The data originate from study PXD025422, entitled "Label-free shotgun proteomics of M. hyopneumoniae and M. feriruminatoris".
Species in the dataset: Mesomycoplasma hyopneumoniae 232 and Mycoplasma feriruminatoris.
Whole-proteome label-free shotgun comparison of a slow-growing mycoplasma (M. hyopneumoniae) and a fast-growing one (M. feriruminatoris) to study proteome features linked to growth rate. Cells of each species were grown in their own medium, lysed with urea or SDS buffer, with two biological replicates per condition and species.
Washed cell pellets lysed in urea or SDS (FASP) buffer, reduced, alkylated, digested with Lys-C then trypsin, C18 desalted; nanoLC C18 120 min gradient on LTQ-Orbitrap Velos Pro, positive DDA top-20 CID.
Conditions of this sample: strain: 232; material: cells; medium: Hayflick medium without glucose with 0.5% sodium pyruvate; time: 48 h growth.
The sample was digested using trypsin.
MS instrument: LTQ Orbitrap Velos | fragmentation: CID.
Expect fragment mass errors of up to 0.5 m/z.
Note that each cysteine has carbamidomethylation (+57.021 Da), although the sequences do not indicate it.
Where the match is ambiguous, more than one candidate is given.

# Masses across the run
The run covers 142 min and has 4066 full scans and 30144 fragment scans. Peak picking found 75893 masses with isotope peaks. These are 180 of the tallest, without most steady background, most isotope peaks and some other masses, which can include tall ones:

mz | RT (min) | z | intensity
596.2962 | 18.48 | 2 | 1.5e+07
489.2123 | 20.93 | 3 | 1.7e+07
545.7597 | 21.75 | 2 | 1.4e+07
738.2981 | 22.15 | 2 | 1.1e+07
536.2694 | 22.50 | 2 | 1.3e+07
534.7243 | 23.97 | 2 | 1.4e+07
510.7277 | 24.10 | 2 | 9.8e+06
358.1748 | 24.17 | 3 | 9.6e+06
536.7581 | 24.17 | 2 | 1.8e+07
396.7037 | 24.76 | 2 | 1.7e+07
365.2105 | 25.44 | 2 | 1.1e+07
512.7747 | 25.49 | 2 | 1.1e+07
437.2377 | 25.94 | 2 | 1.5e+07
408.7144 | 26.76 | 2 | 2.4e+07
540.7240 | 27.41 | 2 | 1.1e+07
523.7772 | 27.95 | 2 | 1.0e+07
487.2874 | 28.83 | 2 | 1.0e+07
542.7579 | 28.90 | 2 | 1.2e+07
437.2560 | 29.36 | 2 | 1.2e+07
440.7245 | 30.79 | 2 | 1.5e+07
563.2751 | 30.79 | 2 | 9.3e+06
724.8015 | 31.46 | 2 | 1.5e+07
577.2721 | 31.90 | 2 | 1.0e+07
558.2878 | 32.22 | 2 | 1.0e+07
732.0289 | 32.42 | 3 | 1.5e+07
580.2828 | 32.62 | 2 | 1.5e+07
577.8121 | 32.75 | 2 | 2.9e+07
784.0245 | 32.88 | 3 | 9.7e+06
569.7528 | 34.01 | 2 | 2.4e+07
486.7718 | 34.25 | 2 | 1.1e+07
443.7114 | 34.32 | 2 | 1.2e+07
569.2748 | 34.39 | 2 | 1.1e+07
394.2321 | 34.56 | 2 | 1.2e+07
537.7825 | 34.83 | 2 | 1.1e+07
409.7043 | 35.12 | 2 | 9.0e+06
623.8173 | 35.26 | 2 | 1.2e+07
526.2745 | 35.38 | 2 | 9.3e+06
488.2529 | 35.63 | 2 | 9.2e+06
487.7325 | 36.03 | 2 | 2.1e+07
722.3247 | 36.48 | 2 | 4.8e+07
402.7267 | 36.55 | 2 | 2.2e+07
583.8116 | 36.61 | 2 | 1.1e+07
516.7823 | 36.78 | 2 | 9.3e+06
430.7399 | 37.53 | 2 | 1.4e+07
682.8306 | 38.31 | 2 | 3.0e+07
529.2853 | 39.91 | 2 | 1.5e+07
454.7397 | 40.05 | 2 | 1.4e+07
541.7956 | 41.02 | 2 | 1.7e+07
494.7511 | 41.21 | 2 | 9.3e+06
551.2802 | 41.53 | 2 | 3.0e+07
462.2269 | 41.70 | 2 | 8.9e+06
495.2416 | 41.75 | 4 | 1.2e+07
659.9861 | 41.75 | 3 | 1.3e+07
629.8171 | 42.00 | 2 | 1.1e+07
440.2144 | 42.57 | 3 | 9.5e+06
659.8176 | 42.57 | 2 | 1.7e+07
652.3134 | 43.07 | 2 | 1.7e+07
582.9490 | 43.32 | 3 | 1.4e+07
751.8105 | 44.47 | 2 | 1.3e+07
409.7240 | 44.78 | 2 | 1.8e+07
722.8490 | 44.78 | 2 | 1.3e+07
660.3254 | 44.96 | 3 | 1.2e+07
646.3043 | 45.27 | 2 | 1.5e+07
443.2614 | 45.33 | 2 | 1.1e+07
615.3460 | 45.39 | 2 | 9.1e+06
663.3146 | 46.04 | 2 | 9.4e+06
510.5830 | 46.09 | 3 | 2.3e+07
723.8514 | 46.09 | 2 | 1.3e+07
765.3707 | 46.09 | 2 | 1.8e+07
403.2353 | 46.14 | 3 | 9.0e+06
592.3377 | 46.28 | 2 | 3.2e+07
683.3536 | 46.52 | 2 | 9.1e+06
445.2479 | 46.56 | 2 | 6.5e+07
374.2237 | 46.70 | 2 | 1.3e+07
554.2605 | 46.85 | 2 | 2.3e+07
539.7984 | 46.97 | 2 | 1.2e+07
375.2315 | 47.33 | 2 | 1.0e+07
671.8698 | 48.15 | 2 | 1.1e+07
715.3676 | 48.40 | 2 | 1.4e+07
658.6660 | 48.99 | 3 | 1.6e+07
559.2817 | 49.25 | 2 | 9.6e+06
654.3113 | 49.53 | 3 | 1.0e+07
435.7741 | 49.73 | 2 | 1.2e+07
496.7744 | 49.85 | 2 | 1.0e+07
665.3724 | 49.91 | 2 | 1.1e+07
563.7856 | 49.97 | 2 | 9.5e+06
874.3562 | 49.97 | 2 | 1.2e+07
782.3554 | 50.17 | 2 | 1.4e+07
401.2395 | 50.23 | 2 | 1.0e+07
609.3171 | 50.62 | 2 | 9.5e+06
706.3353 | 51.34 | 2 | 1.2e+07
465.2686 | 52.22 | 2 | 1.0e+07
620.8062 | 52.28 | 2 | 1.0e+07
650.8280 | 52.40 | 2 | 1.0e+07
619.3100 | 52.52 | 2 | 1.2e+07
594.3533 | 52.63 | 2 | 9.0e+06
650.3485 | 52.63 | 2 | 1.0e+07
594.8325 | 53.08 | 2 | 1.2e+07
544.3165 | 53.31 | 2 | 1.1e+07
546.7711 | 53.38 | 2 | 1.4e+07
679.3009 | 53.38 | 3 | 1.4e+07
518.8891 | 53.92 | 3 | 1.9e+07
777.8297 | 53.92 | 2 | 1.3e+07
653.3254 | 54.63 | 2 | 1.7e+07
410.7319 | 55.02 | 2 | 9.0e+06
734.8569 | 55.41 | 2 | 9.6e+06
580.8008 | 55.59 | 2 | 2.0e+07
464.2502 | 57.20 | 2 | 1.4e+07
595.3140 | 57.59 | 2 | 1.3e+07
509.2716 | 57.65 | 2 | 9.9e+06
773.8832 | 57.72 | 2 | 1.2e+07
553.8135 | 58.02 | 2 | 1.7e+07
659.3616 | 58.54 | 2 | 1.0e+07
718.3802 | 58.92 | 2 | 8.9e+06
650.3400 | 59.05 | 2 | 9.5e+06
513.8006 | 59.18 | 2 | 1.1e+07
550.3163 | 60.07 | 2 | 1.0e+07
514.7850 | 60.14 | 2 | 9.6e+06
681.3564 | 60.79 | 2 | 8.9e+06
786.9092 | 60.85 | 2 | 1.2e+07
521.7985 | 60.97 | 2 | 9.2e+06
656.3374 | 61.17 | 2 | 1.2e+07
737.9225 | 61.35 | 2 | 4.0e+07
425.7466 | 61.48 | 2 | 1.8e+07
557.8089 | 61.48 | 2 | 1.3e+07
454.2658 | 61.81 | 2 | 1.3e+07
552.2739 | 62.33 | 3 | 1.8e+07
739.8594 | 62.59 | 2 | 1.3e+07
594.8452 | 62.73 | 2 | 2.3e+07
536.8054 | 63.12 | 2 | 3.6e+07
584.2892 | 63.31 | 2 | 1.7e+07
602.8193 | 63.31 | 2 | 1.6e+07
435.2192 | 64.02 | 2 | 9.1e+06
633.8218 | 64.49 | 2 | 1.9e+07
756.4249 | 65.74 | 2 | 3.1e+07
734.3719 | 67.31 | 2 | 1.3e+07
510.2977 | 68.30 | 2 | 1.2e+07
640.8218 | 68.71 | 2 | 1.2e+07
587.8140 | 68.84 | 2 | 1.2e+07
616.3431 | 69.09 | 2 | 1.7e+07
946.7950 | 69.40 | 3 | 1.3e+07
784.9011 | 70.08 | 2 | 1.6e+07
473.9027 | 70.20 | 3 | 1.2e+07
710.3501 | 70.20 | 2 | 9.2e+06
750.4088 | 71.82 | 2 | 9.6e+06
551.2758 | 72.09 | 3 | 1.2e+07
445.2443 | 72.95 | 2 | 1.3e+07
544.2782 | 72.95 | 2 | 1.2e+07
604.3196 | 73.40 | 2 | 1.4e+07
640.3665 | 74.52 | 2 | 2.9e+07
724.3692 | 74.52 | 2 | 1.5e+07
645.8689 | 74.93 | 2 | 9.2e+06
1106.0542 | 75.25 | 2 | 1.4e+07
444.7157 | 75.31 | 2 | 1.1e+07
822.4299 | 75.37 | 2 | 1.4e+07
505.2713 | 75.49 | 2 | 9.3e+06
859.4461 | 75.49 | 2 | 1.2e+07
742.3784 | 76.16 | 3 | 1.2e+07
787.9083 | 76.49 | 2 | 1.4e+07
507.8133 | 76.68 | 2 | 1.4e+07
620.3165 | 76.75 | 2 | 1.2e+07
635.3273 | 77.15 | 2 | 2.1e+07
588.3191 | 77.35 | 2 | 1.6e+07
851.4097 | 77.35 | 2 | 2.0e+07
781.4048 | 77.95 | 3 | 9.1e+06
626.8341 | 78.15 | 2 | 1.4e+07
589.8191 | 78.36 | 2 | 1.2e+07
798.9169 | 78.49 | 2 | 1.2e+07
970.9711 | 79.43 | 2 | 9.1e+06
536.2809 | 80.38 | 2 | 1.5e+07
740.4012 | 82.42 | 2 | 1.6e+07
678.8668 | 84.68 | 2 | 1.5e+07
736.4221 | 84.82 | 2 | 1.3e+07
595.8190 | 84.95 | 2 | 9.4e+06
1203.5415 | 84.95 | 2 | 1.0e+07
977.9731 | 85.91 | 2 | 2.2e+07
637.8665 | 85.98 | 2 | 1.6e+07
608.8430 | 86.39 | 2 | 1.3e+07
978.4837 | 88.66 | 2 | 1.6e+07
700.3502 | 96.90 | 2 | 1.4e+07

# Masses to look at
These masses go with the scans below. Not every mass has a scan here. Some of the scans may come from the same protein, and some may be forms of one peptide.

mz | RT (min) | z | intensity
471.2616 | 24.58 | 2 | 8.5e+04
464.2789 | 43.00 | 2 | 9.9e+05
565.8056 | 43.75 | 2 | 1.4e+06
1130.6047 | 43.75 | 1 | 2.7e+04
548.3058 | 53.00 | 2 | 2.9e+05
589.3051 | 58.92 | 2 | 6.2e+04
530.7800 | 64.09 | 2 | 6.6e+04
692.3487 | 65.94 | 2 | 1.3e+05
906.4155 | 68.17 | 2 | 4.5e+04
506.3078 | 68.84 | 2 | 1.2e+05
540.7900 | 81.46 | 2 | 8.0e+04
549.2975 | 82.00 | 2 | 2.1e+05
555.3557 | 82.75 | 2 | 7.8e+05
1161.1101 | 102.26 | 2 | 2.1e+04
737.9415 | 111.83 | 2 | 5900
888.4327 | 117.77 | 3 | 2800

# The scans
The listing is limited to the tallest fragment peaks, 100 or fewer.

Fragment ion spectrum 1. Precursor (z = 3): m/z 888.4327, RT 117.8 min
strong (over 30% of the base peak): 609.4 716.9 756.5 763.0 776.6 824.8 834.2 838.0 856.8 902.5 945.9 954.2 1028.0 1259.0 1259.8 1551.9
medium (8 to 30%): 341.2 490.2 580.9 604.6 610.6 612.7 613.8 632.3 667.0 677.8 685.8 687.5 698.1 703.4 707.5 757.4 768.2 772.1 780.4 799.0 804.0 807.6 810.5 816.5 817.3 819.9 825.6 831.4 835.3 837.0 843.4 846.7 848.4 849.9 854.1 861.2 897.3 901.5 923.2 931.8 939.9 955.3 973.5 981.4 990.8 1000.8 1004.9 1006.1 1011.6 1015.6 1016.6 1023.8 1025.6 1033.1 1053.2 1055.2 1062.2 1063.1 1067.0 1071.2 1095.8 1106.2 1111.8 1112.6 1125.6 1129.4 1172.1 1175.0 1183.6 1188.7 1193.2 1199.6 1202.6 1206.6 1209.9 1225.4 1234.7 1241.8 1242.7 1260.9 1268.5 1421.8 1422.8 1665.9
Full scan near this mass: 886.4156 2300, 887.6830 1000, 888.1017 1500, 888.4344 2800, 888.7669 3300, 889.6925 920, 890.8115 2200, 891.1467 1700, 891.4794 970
Candidate sequences: {"TGHLIYSENPEYFN(+0.98)QIFSDFIK": "weak, 60%", "TGHLIYSENPEYFNQIFSDFIK isolated at M+1": "very weak, 10%", "TGHLIYSENPEYFNQIFSDFLK isolated at M+1": "very weak, 10%", "TGHLIYSENPEYFNQ(+0.98)IFSDFIK": "very weak, 5%"}
From: Lipase-esterase (lip3, Q601F4, Mesomycoplasma hyopneumoniae)
Peak labels for the first candidate:
y(5)	609.4
y(6)	756.5
b(8)	901.5
b(9)	1015.6
b(14)++	834.2
b(17)++	1028.0
b(19)++	1129.4
b(20)++	1202.6
b(21)++	1259.0
y(10)-NH3	1242.7
y(12)++ or b(13)++	776.6
y(9) or b(10)	1112.6
b(11) or y(10)-H2O	1241.8
y(12) or b(13)	1551.9
y(5) isotope	610.6
y(6) isotope	757.4

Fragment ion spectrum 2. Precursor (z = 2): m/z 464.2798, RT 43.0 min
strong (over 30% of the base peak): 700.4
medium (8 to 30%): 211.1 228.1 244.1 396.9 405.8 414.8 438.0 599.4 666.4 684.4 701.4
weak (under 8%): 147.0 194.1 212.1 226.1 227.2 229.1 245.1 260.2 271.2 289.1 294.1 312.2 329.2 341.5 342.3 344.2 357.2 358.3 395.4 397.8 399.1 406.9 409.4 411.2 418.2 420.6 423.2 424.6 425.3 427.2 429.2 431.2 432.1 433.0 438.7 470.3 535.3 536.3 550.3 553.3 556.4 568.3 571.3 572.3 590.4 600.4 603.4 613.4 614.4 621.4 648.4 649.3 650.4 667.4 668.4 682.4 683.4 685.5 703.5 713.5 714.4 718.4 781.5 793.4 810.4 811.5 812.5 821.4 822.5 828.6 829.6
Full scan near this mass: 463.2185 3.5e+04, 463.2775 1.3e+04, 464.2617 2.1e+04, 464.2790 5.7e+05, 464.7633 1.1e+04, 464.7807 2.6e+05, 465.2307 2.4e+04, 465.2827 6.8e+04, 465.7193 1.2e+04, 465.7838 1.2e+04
Candidate sequences: {"VQTEIIPK": "very strong, 99%"}
From: Lipase-esterase (lip3, Q601F4, Mesomycoplasma hyopneumoniae)
Peak labels:
y(2)	244.1
y(3)	357.2
y(4)	470.3
y(5)	599.4
y(6)	700.4
y(7)	828.6
y(7)++	414.8
b(2)	228.1
b(3)	329.2
b(5)	571.3
b(6)	684.4
y(2)-H2O	226.1
y(6)-H2O	682.4
y(7)-H2O	810.4
y(7)-NH3	811.5
y(7)-H2O++	405.8
b(2)-NH3	211.1
b(5)-H2O	553.3
b(6)-H2O	666.4
y(3) isotope	358.3
b(5) isotope	572.3
y(5) isotope	600.4
b(6) isotope	685.5
y(6) isotope	701.4
y(7)-NH3 isotope	812.5
y(7) isotope	829.6

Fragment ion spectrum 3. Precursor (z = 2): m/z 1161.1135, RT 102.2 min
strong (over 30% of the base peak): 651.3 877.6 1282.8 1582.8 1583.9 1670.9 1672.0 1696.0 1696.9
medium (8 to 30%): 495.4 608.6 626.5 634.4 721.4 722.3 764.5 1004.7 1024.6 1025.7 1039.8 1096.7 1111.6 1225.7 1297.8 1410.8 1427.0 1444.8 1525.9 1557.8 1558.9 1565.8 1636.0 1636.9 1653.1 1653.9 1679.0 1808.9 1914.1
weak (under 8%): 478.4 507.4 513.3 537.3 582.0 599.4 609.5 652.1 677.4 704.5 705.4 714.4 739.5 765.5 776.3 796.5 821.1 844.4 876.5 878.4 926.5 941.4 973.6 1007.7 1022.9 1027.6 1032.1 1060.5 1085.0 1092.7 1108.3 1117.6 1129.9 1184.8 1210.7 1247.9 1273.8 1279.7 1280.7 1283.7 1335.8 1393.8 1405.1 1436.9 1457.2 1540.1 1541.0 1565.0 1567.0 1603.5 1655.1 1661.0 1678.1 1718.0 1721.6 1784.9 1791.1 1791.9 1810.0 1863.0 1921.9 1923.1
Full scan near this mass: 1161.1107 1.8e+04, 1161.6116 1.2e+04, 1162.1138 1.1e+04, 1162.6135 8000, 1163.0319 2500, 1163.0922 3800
Candidate sequences: {"TANLLILGDQGNSFLINQDFK": "very strong, 99%"}
From: Lactate dehydrogenase (FEF30_02945, A0ABD4SW89, Mesomycoplasma hyopneumoniae)
Peak labels:
y(4)	537.3
y(5)	651.3
y(6)	764.5
y(7)	877.6
y(8)	1024.6
y(9)	1111.6
y(10)	1225.7
y(11)	1282.8
y(12)	1410.8
y(13)	1525.9
y(14)	1582.8
y(15)	1696.0
y(16)	1808.9
b(5)	513.3
b(6)	626.5
b(7)	739.5
b(8)	796.5
b(10)	1039.8
b(11)	1096.7
b(12)	1210.7
b(13)	1297.8
b(14)	1444.8
b(15)	1557.8
b(16)	1670.9
b(17)	1784.9
y(5)-NH3	634.4
y(8)-NH3	1007.7
y(12)-NH3	1393.8
y(14)-NH3	1565.8
y(15)-NH3	1679.0
b(5)-H2O	495.4
b(6)-H2O	608.6
b(7)-H2O	721.4
b(13)-H2O	1279.7
b(16)-H2O	1653.1
b(16)-NH3	1653.9
y(6) isotope	765.5
y(7) isotope	878.4
y(8) isotope	1025.7
y(11) isotope	1283.7
b(15) isotope	1558.9
y(14) isotope	1583.9
b(16)-NH3 isotope	1655.1
b(16) isotope	1672.0
y(15) isotope	1696.9
y(16) isotope	1810.0

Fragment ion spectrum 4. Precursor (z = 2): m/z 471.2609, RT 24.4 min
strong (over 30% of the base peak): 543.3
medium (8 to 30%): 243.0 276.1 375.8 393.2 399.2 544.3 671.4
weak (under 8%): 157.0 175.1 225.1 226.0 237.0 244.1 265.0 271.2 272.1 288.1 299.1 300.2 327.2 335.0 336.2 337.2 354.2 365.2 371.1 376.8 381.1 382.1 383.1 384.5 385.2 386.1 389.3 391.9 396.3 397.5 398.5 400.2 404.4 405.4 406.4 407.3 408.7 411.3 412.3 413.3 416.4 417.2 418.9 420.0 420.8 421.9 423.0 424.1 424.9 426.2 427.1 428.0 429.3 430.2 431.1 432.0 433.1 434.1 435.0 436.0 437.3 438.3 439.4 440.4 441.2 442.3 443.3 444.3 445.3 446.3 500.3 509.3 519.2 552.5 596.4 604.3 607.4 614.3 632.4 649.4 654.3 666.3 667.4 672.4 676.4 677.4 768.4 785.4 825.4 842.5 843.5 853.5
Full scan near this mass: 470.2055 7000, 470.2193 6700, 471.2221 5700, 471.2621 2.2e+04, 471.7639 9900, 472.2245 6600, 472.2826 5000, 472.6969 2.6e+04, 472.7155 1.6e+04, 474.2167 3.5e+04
Candidate sequences: {"VGNQPGITR": "very strong, 99%"}
From: Ribosome biogenesis GTPase A (mhp294, Q601A8, Mesomycoplasma hyopneumoniae)
Peak labels:
y(2)	276.1
y(3)	389.3
y(4)	446.3
y(5)	543.3
y(6)	671.4
y(7)	785.4
y(7)++	393.2
y(8)	842.5
b(3)	271.2
b(4)	399.2
b(7)	666.3
y(8)-NH3	825.4
b(4)-H2O	381.1
b(4)-NH3	382.1
a(3)	243.0
b(4)-NH3 isotope	383.1
b(4) isotope	400.2
y(5) isotope	544.3
b(7) isotope	667.4
y(6) isotope	672.4
y(8) isotope	843.5

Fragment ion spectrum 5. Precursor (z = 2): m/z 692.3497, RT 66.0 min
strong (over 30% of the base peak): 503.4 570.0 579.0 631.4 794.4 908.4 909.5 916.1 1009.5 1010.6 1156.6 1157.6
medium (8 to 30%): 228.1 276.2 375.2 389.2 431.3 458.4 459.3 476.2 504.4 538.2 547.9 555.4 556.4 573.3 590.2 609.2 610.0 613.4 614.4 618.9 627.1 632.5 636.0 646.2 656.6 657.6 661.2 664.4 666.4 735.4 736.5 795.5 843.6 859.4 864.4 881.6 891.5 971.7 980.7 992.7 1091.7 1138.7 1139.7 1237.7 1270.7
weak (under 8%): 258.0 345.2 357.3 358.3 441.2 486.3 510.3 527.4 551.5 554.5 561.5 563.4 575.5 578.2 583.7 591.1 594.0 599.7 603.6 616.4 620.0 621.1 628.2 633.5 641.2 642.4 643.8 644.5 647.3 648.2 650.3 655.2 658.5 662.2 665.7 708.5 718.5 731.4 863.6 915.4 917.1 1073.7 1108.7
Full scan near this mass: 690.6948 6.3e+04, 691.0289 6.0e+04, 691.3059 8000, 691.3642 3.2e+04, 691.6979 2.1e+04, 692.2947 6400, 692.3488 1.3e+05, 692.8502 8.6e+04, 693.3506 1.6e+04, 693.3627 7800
Candidate sequences: {"INFTNYQNLEK": "very strong, 99%"}
From: Lactate dehydrogenase (FEF30_02945, A0ABD4SW89, Mesomycoplasma hyopneumoniae)
Peak labels:
y(2)	276.2
y(3)	389.2
y(4)	503.4
y(5)	631.4
y(6)	794.4
y(7)	908.4
y(8)	1009.5
y(9)	1156.6
y(9)++	579.0
y(10)	1270.7
y(10)++	636.0
b(2)	228.1
b(3)	375.2
b(4)	476.2
b(5)	590.2
b(9)	1108.7
b(10)	1237.7
y(4)-NH3	486.3
y(5)-H2O	613.4
y(5)-NH3	614.4
y(9)-H2O++	570.0
b(3)-H2O	357.3
b(4)-NH3	459.3
b(5)-NH3	573.3
b(6)-H2O	735.4
b(7)-H2O	863.6
b(7)-NH3	864.4
y(4) isotope	504.4
b(5) isotope	591.1
y(5) isotope	632.5
y(6) isotope	795.5
y(7) isotope	909.5
y(8) isotope	1010.6
y(9) isotope	1157.6

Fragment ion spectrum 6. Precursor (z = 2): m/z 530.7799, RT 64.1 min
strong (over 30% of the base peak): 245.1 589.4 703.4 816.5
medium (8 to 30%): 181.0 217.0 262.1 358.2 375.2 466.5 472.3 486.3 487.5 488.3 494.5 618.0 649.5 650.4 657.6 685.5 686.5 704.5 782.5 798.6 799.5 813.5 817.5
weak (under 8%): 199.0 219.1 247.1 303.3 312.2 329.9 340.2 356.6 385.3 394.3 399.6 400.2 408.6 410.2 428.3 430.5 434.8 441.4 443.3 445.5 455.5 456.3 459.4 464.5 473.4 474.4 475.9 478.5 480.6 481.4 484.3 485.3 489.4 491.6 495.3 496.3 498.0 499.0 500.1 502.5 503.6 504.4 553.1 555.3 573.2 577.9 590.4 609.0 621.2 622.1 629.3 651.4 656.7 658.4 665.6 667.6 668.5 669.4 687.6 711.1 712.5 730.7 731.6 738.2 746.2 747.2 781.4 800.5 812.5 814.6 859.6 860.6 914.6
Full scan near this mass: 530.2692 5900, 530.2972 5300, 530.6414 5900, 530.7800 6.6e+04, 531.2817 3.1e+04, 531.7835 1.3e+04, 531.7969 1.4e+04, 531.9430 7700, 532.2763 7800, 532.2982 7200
Candidate sequences: {"DELNTLIDK": "very strong, 99%"}
From: Lactate dehydrogenase (FEF30_02945, A0ABD4SW89, Mesomycoplasma hyopneumoniae)
Peak labels:
y(2)	262.1
y(3)	375.2
y(4)	488.3
y(5)	589.4
y(6)	703.4
y(7)	816.5
b(2)	245.1
b(3)	358.2
b(4)	472.3
b(5)	573.2
b(6)	686.5
b(7)	799.5
b(8)	914.6
y(6)-H2O	685.5
y(7)-H2O	798.6
b(3)-H2O	340.2
b(5)-H2O	555.3
b(7)-H2O	781.4
b(7)-NH3	782.5
a(2)	217.0
y(4) isotope	489.4
y(5) isotope	590.4
b(6) isotope	687.6
y(6) isotope	704.5
b(7) isotope	800.5
y(7) isotope	817.5

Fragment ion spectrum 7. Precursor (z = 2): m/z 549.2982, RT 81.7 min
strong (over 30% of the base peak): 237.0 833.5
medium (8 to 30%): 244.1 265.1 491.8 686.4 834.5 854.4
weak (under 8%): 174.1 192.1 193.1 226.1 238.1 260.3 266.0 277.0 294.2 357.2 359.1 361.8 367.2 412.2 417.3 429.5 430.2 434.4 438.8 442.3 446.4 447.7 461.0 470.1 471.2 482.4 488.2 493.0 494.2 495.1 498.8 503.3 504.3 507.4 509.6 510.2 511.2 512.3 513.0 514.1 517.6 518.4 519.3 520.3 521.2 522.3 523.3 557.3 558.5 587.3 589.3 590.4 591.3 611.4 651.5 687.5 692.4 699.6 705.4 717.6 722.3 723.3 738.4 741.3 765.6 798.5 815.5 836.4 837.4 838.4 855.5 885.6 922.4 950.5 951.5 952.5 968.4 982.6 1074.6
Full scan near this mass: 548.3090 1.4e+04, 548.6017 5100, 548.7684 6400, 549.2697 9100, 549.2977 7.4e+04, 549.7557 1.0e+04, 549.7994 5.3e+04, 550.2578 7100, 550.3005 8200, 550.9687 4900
Candidate sequences: {"TYFESLIPK": "very strong, 99%"}
From: Lipase-esterase (lip3, Q601F4, Mesomycoplasma hyopneumoniae)
Peak labels:
y(2)	244.1
y(3)	357.2
y(5)	557.3
y(6)	686.4
y(7)	833.5
y(7)++	417.3
y(8)++	498.8
b(2)	265.1
b(3)	412.2
b(6)	741.3
b(7)	854.4
y(2)-H2O	226.1
b(6)-H2O	723.3
b(7)-H2O	836.4
a(2)	237.0
y(5) isotope	558.5
y(6) isotope	687.5
y(7) isotope	834.5
b(7)-H2O isotope	837.4
b(7) isotope	855.5

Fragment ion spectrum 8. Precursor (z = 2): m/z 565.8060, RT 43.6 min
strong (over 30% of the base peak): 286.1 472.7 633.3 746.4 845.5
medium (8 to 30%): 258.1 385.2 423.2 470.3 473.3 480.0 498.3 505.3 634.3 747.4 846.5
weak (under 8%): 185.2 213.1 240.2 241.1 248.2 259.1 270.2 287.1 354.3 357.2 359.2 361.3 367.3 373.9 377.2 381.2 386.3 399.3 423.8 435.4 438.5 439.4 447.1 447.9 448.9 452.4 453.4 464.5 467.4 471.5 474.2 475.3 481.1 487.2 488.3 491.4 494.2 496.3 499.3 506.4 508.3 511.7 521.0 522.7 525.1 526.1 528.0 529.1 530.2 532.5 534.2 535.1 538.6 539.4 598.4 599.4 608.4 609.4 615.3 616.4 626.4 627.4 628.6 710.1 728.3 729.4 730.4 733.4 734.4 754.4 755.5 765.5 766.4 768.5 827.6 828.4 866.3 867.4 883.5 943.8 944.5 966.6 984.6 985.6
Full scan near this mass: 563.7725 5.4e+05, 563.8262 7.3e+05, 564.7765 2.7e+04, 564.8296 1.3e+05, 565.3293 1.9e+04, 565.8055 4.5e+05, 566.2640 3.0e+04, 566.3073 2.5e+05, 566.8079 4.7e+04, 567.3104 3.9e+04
Candidate sequences: {"DGIVLQQETK": "very strong, 99%"}
From: Lipase-esterase (lip3, Q601F4, Mesomycoplasma hyopneumoniae)
Peak labels:
y(2)	248.2
y(3)	377.2
y(4)	505.3
y(5)	633.3
y(6)	746.4
y(7)	845.5
y(7)++	423.2
y(8)++	480.0
y(9)++	508.3
b(3)	286.1
b(4)	385.2
b(5)	498.3
b(6)	626.4
b(7)	754.4
b(8)	883.5
b(9)	984.6
y(3)-H2O	359.2
y(5)-H2O	615.3
y(5)-NH3	616.4
y(6)-NH3	729.4
y(7)-H2O	827.6
y(7)-NH3	828.4
b(4)-H2O	367.3
b(9)-H2O	966.6
a(3)	258.1
a(4)	357.2
a(5)	470.3
b(4) isotope	386.3
b(5) isotope	499.3
y(4) isotope	506.4
b(6) isotope	627.4
y(5) isotope	634.3
y(6)-NH3 isotope	730.4
y(6) isotope	747.4
b(7) isotope	755.5
y(7) isotope	846.5
b(9) isotope	985.6

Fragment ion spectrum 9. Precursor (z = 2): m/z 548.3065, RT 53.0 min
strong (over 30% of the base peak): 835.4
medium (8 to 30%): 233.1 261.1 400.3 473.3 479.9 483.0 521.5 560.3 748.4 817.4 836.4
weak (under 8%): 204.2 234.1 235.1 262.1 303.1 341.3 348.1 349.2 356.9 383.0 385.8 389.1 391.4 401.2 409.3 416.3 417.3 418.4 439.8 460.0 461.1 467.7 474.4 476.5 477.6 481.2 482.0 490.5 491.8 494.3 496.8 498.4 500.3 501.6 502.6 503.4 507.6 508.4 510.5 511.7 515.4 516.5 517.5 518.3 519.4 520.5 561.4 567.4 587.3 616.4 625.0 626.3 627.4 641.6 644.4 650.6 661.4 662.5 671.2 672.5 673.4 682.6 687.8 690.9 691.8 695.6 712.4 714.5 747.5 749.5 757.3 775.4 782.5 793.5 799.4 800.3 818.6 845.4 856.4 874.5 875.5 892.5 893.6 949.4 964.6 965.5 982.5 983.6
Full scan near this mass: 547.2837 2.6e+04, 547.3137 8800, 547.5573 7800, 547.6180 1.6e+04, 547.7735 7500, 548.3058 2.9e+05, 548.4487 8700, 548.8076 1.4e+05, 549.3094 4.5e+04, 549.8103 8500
Candidate sequences: {"IFSSTSGLVGK": "very strong, 99%"}
From: Lactate dehydrogenase (FEF30_02945, A0ABD4SW89, Mesomycoplasma hyopneumoniae)
Peak labels:
y(2)	204.2
y(3)	303.1
y(5)	473.3
y(6)	560.3
y(7)	661.4
y(8)	748.4
y(9)	835.4
y(10)	982.5
y(10)++	491.8
b(2)	261.1
b(3)	348.1
b(9)	892.5
y(9)-H2O	817.4
y(10)-H2O	964.6
y(10)-H2O++	483.0
b(4)-H2O	417.3
b(5)-H2O	518.3
b(8)-H2O	775.4
b(9)-H2O	874.5
a(2)	233.1
y(5) isotope	474.4
b(5)-H2O isotope	519.4
y(6) isotope	561.4
y(7) isotope	662.5
y(8) isotope	749.5
y(9)-H2O isotope	818.6
y(9) isotope	836.4
b(9)-H2O isotope	875.5
b(9) isotope	893.6
y(10)-H2O isotope	965.5
y(10) isotope	983.6

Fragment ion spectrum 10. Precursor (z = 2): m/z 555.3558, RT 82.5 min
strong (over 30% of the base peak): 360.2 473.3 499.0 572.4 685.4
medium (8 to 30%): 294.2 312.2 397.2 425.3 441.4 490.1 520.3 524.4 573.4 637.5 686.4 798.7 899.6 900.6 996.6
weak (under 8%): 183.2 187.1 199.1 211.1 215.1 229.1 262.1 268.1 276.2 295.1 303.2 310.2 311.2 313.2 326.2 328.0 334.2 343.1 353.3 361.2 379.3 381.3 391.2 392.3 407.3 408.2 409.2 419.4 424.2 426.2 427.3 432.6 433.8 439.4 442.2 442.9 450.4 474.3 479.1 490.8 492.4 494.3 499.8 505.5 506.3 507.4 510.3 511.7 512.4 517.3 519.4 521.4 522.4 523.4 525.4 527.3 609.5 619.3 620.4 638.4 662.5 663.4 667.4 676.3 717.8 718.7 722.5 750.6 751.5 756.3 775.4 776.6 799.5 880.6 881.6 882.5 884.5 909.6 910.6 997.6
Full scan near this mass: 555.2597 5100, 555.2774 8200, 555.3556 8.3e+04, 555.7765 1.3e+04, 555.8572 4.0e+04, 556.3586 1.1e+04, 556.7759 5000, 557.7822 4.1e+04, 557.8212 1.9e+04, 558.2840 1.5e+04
Candidate sequences: {"IPTLLVLGQR": "very strong, 99%"}
From: Lipase-esterase (lip3, Q601F4, Mesomycoplasma hyopneumoniae)
Peak labels:
y(2)	303.2
y(3)	360.2
y(4)	473.3
y(5)	572.4
y(6)	685.4
y(7)	798.7
y(8)	899.6
y(9)	996.6
y(9)++	499.0
b(2)	211.1
b(3)	312.2
b(4)	425.3
b(6)	637.5
b(7)	750.6
y(8)-H2O	881.6
y(8)-H2O++	441.4
b(3)-H2O	294.2
b(4)-H2O	407.3
b(5)-H2O	520.3
a(2)	183.2
a(4)	397.2
y(3) isotope	361.2
b(4) isotope	426.2
y(4) isotope	474.3
b(5)-H2O isotope	521.4
y(5) isotope	573.4
b(6) isotope	638.4
y(6) isotope	686.4
b(7) isotope	751.5
y(7) isotope	799.5
y(8)-H2O isotope	882.5
y(8) isotope	900.6
y(9) isotope	997.6

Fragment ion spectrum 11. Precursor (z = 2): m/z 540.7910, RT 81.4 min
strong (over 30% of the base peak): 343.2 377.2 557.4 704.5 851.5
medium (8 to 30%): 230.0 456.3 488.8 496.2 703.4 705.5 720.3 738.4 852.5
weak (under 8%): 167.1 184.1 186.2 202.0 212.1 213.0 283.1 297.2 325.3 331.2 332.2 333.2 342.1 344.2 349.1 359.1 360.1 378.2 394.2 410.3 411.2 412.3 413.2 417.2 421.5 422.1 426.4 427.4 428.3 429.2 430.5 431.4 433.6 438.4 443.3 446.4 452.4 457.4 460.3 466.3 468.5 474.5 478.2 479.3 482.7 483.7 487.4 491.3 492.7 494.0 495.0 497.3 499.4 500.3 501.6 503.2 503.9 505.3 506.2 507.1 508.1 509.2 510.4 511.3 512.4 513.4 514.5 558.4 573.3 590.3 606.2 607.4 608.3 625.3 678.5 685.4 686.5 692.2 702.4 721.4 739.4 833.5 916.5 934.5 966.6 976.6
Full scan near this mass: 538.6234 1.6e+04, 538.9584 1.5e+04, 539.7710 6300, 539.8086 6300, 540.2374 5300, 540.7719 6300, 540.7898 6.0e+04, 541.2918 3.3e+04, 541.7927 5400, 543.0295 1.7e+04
Candidate sequences: {"NDFFTIPVK": "very strong, 99%"}
From: Lactate dehydrogenase (FEF30_02945, A0ABD4SW89, Mesomycoplasma hyopneumoniae)
Peak labels:
y(3)	343.2
y(4)	456.3
y(5)	557.4
y(6)	704.5
y(7)	851.5
y(8)	966.6
b(2)	230.0
b(3)	377.2
b(5)	625.3
b(6)	738.4
b(8)	934.5
y(3)-H2O	325.3
y(6)-H2O	686.5
y(7)-H2O	833.5
b(2)-H2O	212.1
b(3)-H2O	359.1
b(6)-H2O	720.3
b(8)-H2O	916.5
a(2)	202.0
a(4)	496.2
b(3) isotope	378.2
y(4) isotope	457.4
y(5) isotope	558.4
y(6) isotope	705.5
b(6) isotope	739.4
y(7) isotope	852.5

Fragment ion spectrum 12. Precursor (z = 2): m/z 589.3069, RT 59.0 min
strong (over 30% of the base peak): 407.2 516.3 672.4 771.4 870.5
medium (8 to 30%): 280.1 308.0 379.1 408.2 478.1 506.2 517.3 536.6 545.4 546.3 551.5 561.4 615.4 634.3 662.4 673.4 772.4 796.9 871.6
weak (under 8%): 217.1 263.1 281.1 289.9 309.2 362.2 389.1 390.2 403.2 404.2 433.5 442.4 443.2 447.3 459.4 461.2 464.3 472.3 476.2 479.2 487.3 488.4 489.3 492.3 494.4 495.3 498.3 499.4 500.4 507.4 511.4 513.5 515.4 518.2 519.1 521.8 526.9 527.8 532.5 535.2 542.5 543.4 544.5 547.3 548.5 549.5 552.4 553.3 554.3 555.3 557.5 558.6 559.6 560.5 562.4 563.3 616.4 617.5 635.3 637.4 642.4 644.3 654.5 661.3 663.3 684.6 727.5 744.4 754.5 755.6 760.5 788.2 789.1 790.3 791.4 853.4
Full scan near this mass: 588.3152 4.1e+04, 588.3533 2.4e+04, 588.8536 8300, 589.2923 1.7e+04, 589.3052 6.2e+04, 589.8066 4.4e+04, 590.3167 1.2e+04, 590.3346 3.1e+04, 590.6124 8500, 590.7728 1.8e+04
Candidate sequences: {"CFVVGVPNTGK": "strong, 95%"}
From: Ribosome biogenesis GTPase A (mhp294, Q601A8, Mesomycoplasma hyopneumoniae)
Peak labels:
y(5)	516.3
y(6)	615.4
y(7)	672.4
y(8)	771.4
y(9)	870.5
b(2)	308.0
b(3)	407.2
b(4)	506.2
b(5)	563.3
b(6)	662.4
y(5)-H2O	498.3
b(3)-H2O	389.1
b(6)-H2O	644.3
a(2)	280.1
a(3)	379.1
a(6)	634.3
b(3) isotope	408.2
b(4) isotope	507.4
y(5) isotope	517.3
y(6) isotope	616.4
b(6) isotope	663.3
y(7) isotope	673.4
y(8) isotope	772.4
y(9) isotope	871.6

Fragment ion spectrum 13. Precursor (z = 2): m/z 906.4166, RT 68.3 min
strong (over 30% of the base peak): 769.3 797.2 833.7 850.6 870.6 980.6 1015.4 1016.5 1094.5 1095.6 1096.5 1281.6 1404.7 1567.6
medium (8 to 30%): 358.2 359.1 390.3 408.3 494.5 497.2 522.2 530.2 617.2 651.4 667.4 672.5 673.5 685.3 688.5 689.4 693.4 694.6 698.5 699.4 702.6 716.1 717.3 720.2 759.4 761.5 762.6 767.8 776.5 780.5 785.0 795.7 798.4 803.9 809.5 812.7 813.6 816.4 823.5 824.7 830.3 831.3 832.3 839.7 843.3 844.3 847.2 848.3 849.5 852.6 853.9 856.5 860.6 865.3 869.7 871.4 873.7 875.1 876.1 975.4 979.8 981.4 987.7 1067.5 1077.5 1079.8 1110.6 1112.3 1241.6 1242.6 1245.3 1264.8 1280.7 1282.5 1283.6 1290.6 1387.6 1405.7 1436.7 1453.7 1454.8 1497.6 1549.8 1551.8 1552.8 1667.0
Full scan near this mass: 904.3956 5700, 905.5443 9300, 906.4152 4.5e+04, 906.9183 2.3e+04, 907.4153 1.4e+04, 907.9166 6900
Candidate sequences: {"TGHLIYSENPEYFNQ": "very strong, 99%"}
From: Lipase-esterase (lip3, Q601F4, Mesomycoplasma hyopneumoniae)
Peak labels:
y(3)	408.3
y(6)	797.2
y(10)	1290.6
b(5)	522.2
b(6)	685.3
b(9)	1015.4
b(11)	1241.6
b(12)	1404.7
b(13)	1551.8
b(14)++	833.7
b(6)-H2O	667.4
b(10)-H2O	1094.5
b(10)-NH3	1095.6
b(12)-NH3	1387.6
y(6) isotope	798.4
b(9) isotope	1016.5
b(10)-NH3 isotope	1096.5
b(12) isotope	1405.7
b(13) isotope	1552.8

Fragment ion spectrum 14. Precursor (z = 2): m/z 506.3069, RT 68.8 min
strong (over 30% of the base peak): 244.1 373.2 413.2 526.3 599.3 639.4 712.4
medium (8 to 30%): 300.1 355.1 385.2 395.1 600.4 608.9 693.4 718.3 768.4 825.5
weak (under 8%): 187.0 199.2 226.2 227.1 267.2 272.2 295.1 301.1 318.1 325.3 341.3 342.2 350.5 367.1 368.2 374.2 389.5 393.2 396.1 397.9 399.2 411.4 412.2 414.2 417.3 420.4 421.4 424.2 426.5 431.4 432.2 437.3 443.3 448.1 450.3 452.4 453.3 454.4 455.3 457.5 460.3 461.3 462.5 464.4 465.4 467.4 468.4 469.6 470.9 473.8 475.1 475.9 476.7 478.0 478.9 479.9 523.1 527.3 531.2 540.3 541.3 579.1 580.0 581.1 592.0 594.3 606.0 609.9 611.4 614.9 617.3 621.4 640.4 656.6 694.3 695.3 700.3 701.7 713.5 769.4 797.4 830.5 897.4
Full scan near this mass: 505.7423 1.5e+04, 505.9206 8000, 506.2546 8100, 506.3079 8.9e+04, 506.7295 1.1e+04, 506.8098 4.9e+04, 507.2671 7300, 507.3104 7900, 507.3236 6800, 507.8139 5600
Candidate sequences: {"ADILIIEPK": "very strong, 99%"}
From: Lactate dehydrogenase (FEF30_02945, A0ABD4SW89, Mesomycoplasma hyopneumoniae)
Peak labels:
y(2)	244.1
y(3)	373.2
y(5)	599.3
y(6)	712.4
y(7)	825.5
b(2)	187.0
b(3)	300.1
b(4)	413.2
b(5)	526.3
b(6)	639.4
b(7)	768.4
y(3)-H2O	355.1
b(4)-H2O	395.1
b(6)-H2O	621.4
a(3)	272.2
a(4)	385.2
y(3) isotope	374.2
b(4)-H2O isotope	396.1
b(4) isotope	414.2
b(5) isotope	527.3
y(5) isotope	600.4
b(6) isotope	640.4
y(6) isotope	713.5
b(7) isotope	769.4

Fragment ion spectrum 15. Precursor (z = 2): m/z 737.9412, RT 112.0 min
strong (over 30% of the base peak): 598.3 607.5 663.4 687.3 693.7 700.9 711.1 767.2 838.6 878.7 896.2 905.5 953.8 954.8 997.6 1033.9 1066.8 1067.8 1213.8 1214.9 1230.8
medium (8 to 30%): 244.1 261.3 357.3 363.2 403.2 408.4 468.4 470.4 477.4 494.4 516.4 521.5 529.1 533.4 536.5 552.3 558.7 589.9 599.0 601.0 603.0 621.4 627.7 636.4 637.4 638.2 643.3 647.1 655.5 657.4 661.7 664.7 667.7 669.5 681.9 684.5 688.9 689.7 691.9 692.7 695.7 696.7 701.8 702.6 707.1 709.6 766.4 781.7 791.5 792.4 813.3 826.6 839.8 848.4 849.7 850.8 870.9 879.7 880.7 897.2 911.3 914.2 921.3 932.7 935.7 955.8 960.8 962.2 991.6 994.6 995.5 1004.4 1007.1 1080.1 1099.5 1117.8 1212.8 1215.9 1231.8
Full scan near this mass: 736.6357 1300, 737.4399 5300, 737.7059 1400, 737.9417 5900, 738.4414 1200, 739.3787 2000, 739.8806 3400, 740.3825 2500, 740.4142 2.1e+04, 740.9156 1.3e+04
Candidate sequences: {"FLFLDTPGILLPK isolated at M+1": "very strong, 99%"}
From: Ribosome biogenesis GTPase A (mhp294, Q601A8, Mesomycoplasma hyopneumoniae)
Peak labels:
y(2)	244.1
y(3)	357.3
y(4)	470.4
y(8)	838.6
y(9)	953.8
y(10)	1066.8
y(11)	1213.8
y(11)++	607.5
b(2)	261.3
b(3)	408.4
b(4)	521.5
b(5)	636.4
b(10)	1117.8
b(11)	1230.8
b(11)-H2O	1212.8
y(8) isotope	839.8
y(9) isotope	954.8
y(10) isotope	1067.8
b(11) isotope	1231.8

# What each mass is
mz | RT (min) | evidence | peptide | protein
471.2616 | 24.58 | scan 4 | VGNQPGITR | mhp294
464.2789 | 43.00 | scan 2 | VQTEIIPK | lip3
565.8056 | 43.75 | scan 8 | DGIVLQQETK | lip3
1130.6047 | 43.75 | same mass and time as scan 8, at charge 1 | DGIVLQQETK | lip3
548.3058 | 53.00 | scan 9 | IFSSTSGLVGK | Lactate dehydrogenase (A0ABD4SW89)
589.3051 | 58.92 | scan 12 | CFVVGVPNTGK | mhp294
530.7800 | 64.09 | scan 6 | DELNTLIDK | Lactate dehydrogenase (A0ABD4SW89)
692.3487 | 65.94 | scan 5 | INFTNYQNLEK | Lactate dehydrogenase (A0ABD4SW89)
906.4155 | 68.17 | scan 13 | TGHLIYSENPEYFNQ | lip3
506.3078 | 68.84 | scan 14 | ADILIIEPK | Lactate dehydrogenase (A0ABD4SW89)
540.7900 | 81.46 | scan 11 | NDFFTIPVK | Lactate dehydrogenase (A0ABD4SW89)
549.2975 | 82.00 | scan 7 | TYFESLIPK | lip3
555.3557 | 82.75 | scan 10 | IPTLLVLGQR | lip3
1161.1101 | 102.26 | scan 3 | TANLLILGDQGNSFLINQDFK | Lactate dehydrogenase (A0ABD4SW89)
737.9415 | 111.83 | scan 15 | FLFLDTPGILLPK isolated at M+1 | mhp294
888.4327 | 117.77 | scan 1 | TGHLIYSENPEYFN(+0.98)QIFSDFIK (I or L uncertain) | lip3

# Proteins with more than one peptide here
- Scans 1, 2, 7, 8, 10 and 13: 6 peptides of Lipase-esterase (lip3, Q601F4, Mesomycoplasma hyopneumoniae). These scans cover residues 213-271 of its 274 residues.
- Scans 3, 5, 6, 9, 11 and 14: 6 peptides of Lactate dehydrogenase (FEF30_02945, A0ABD4SW89, Mesomycoplasma hyopneumoniae). These scans cover residues 58-77, 126-136, 164-184, 254-262 and 292-300 of its 304 residues.
- Scans 4, 12 and 15: 3 peptides of Ribosome biogenesis GTPase A (mhp294, Q601A8, Mesomycoplasma hyopneumoniae). These scans cover residues 122-132, 146-154 and 164-176 of its 272 residues.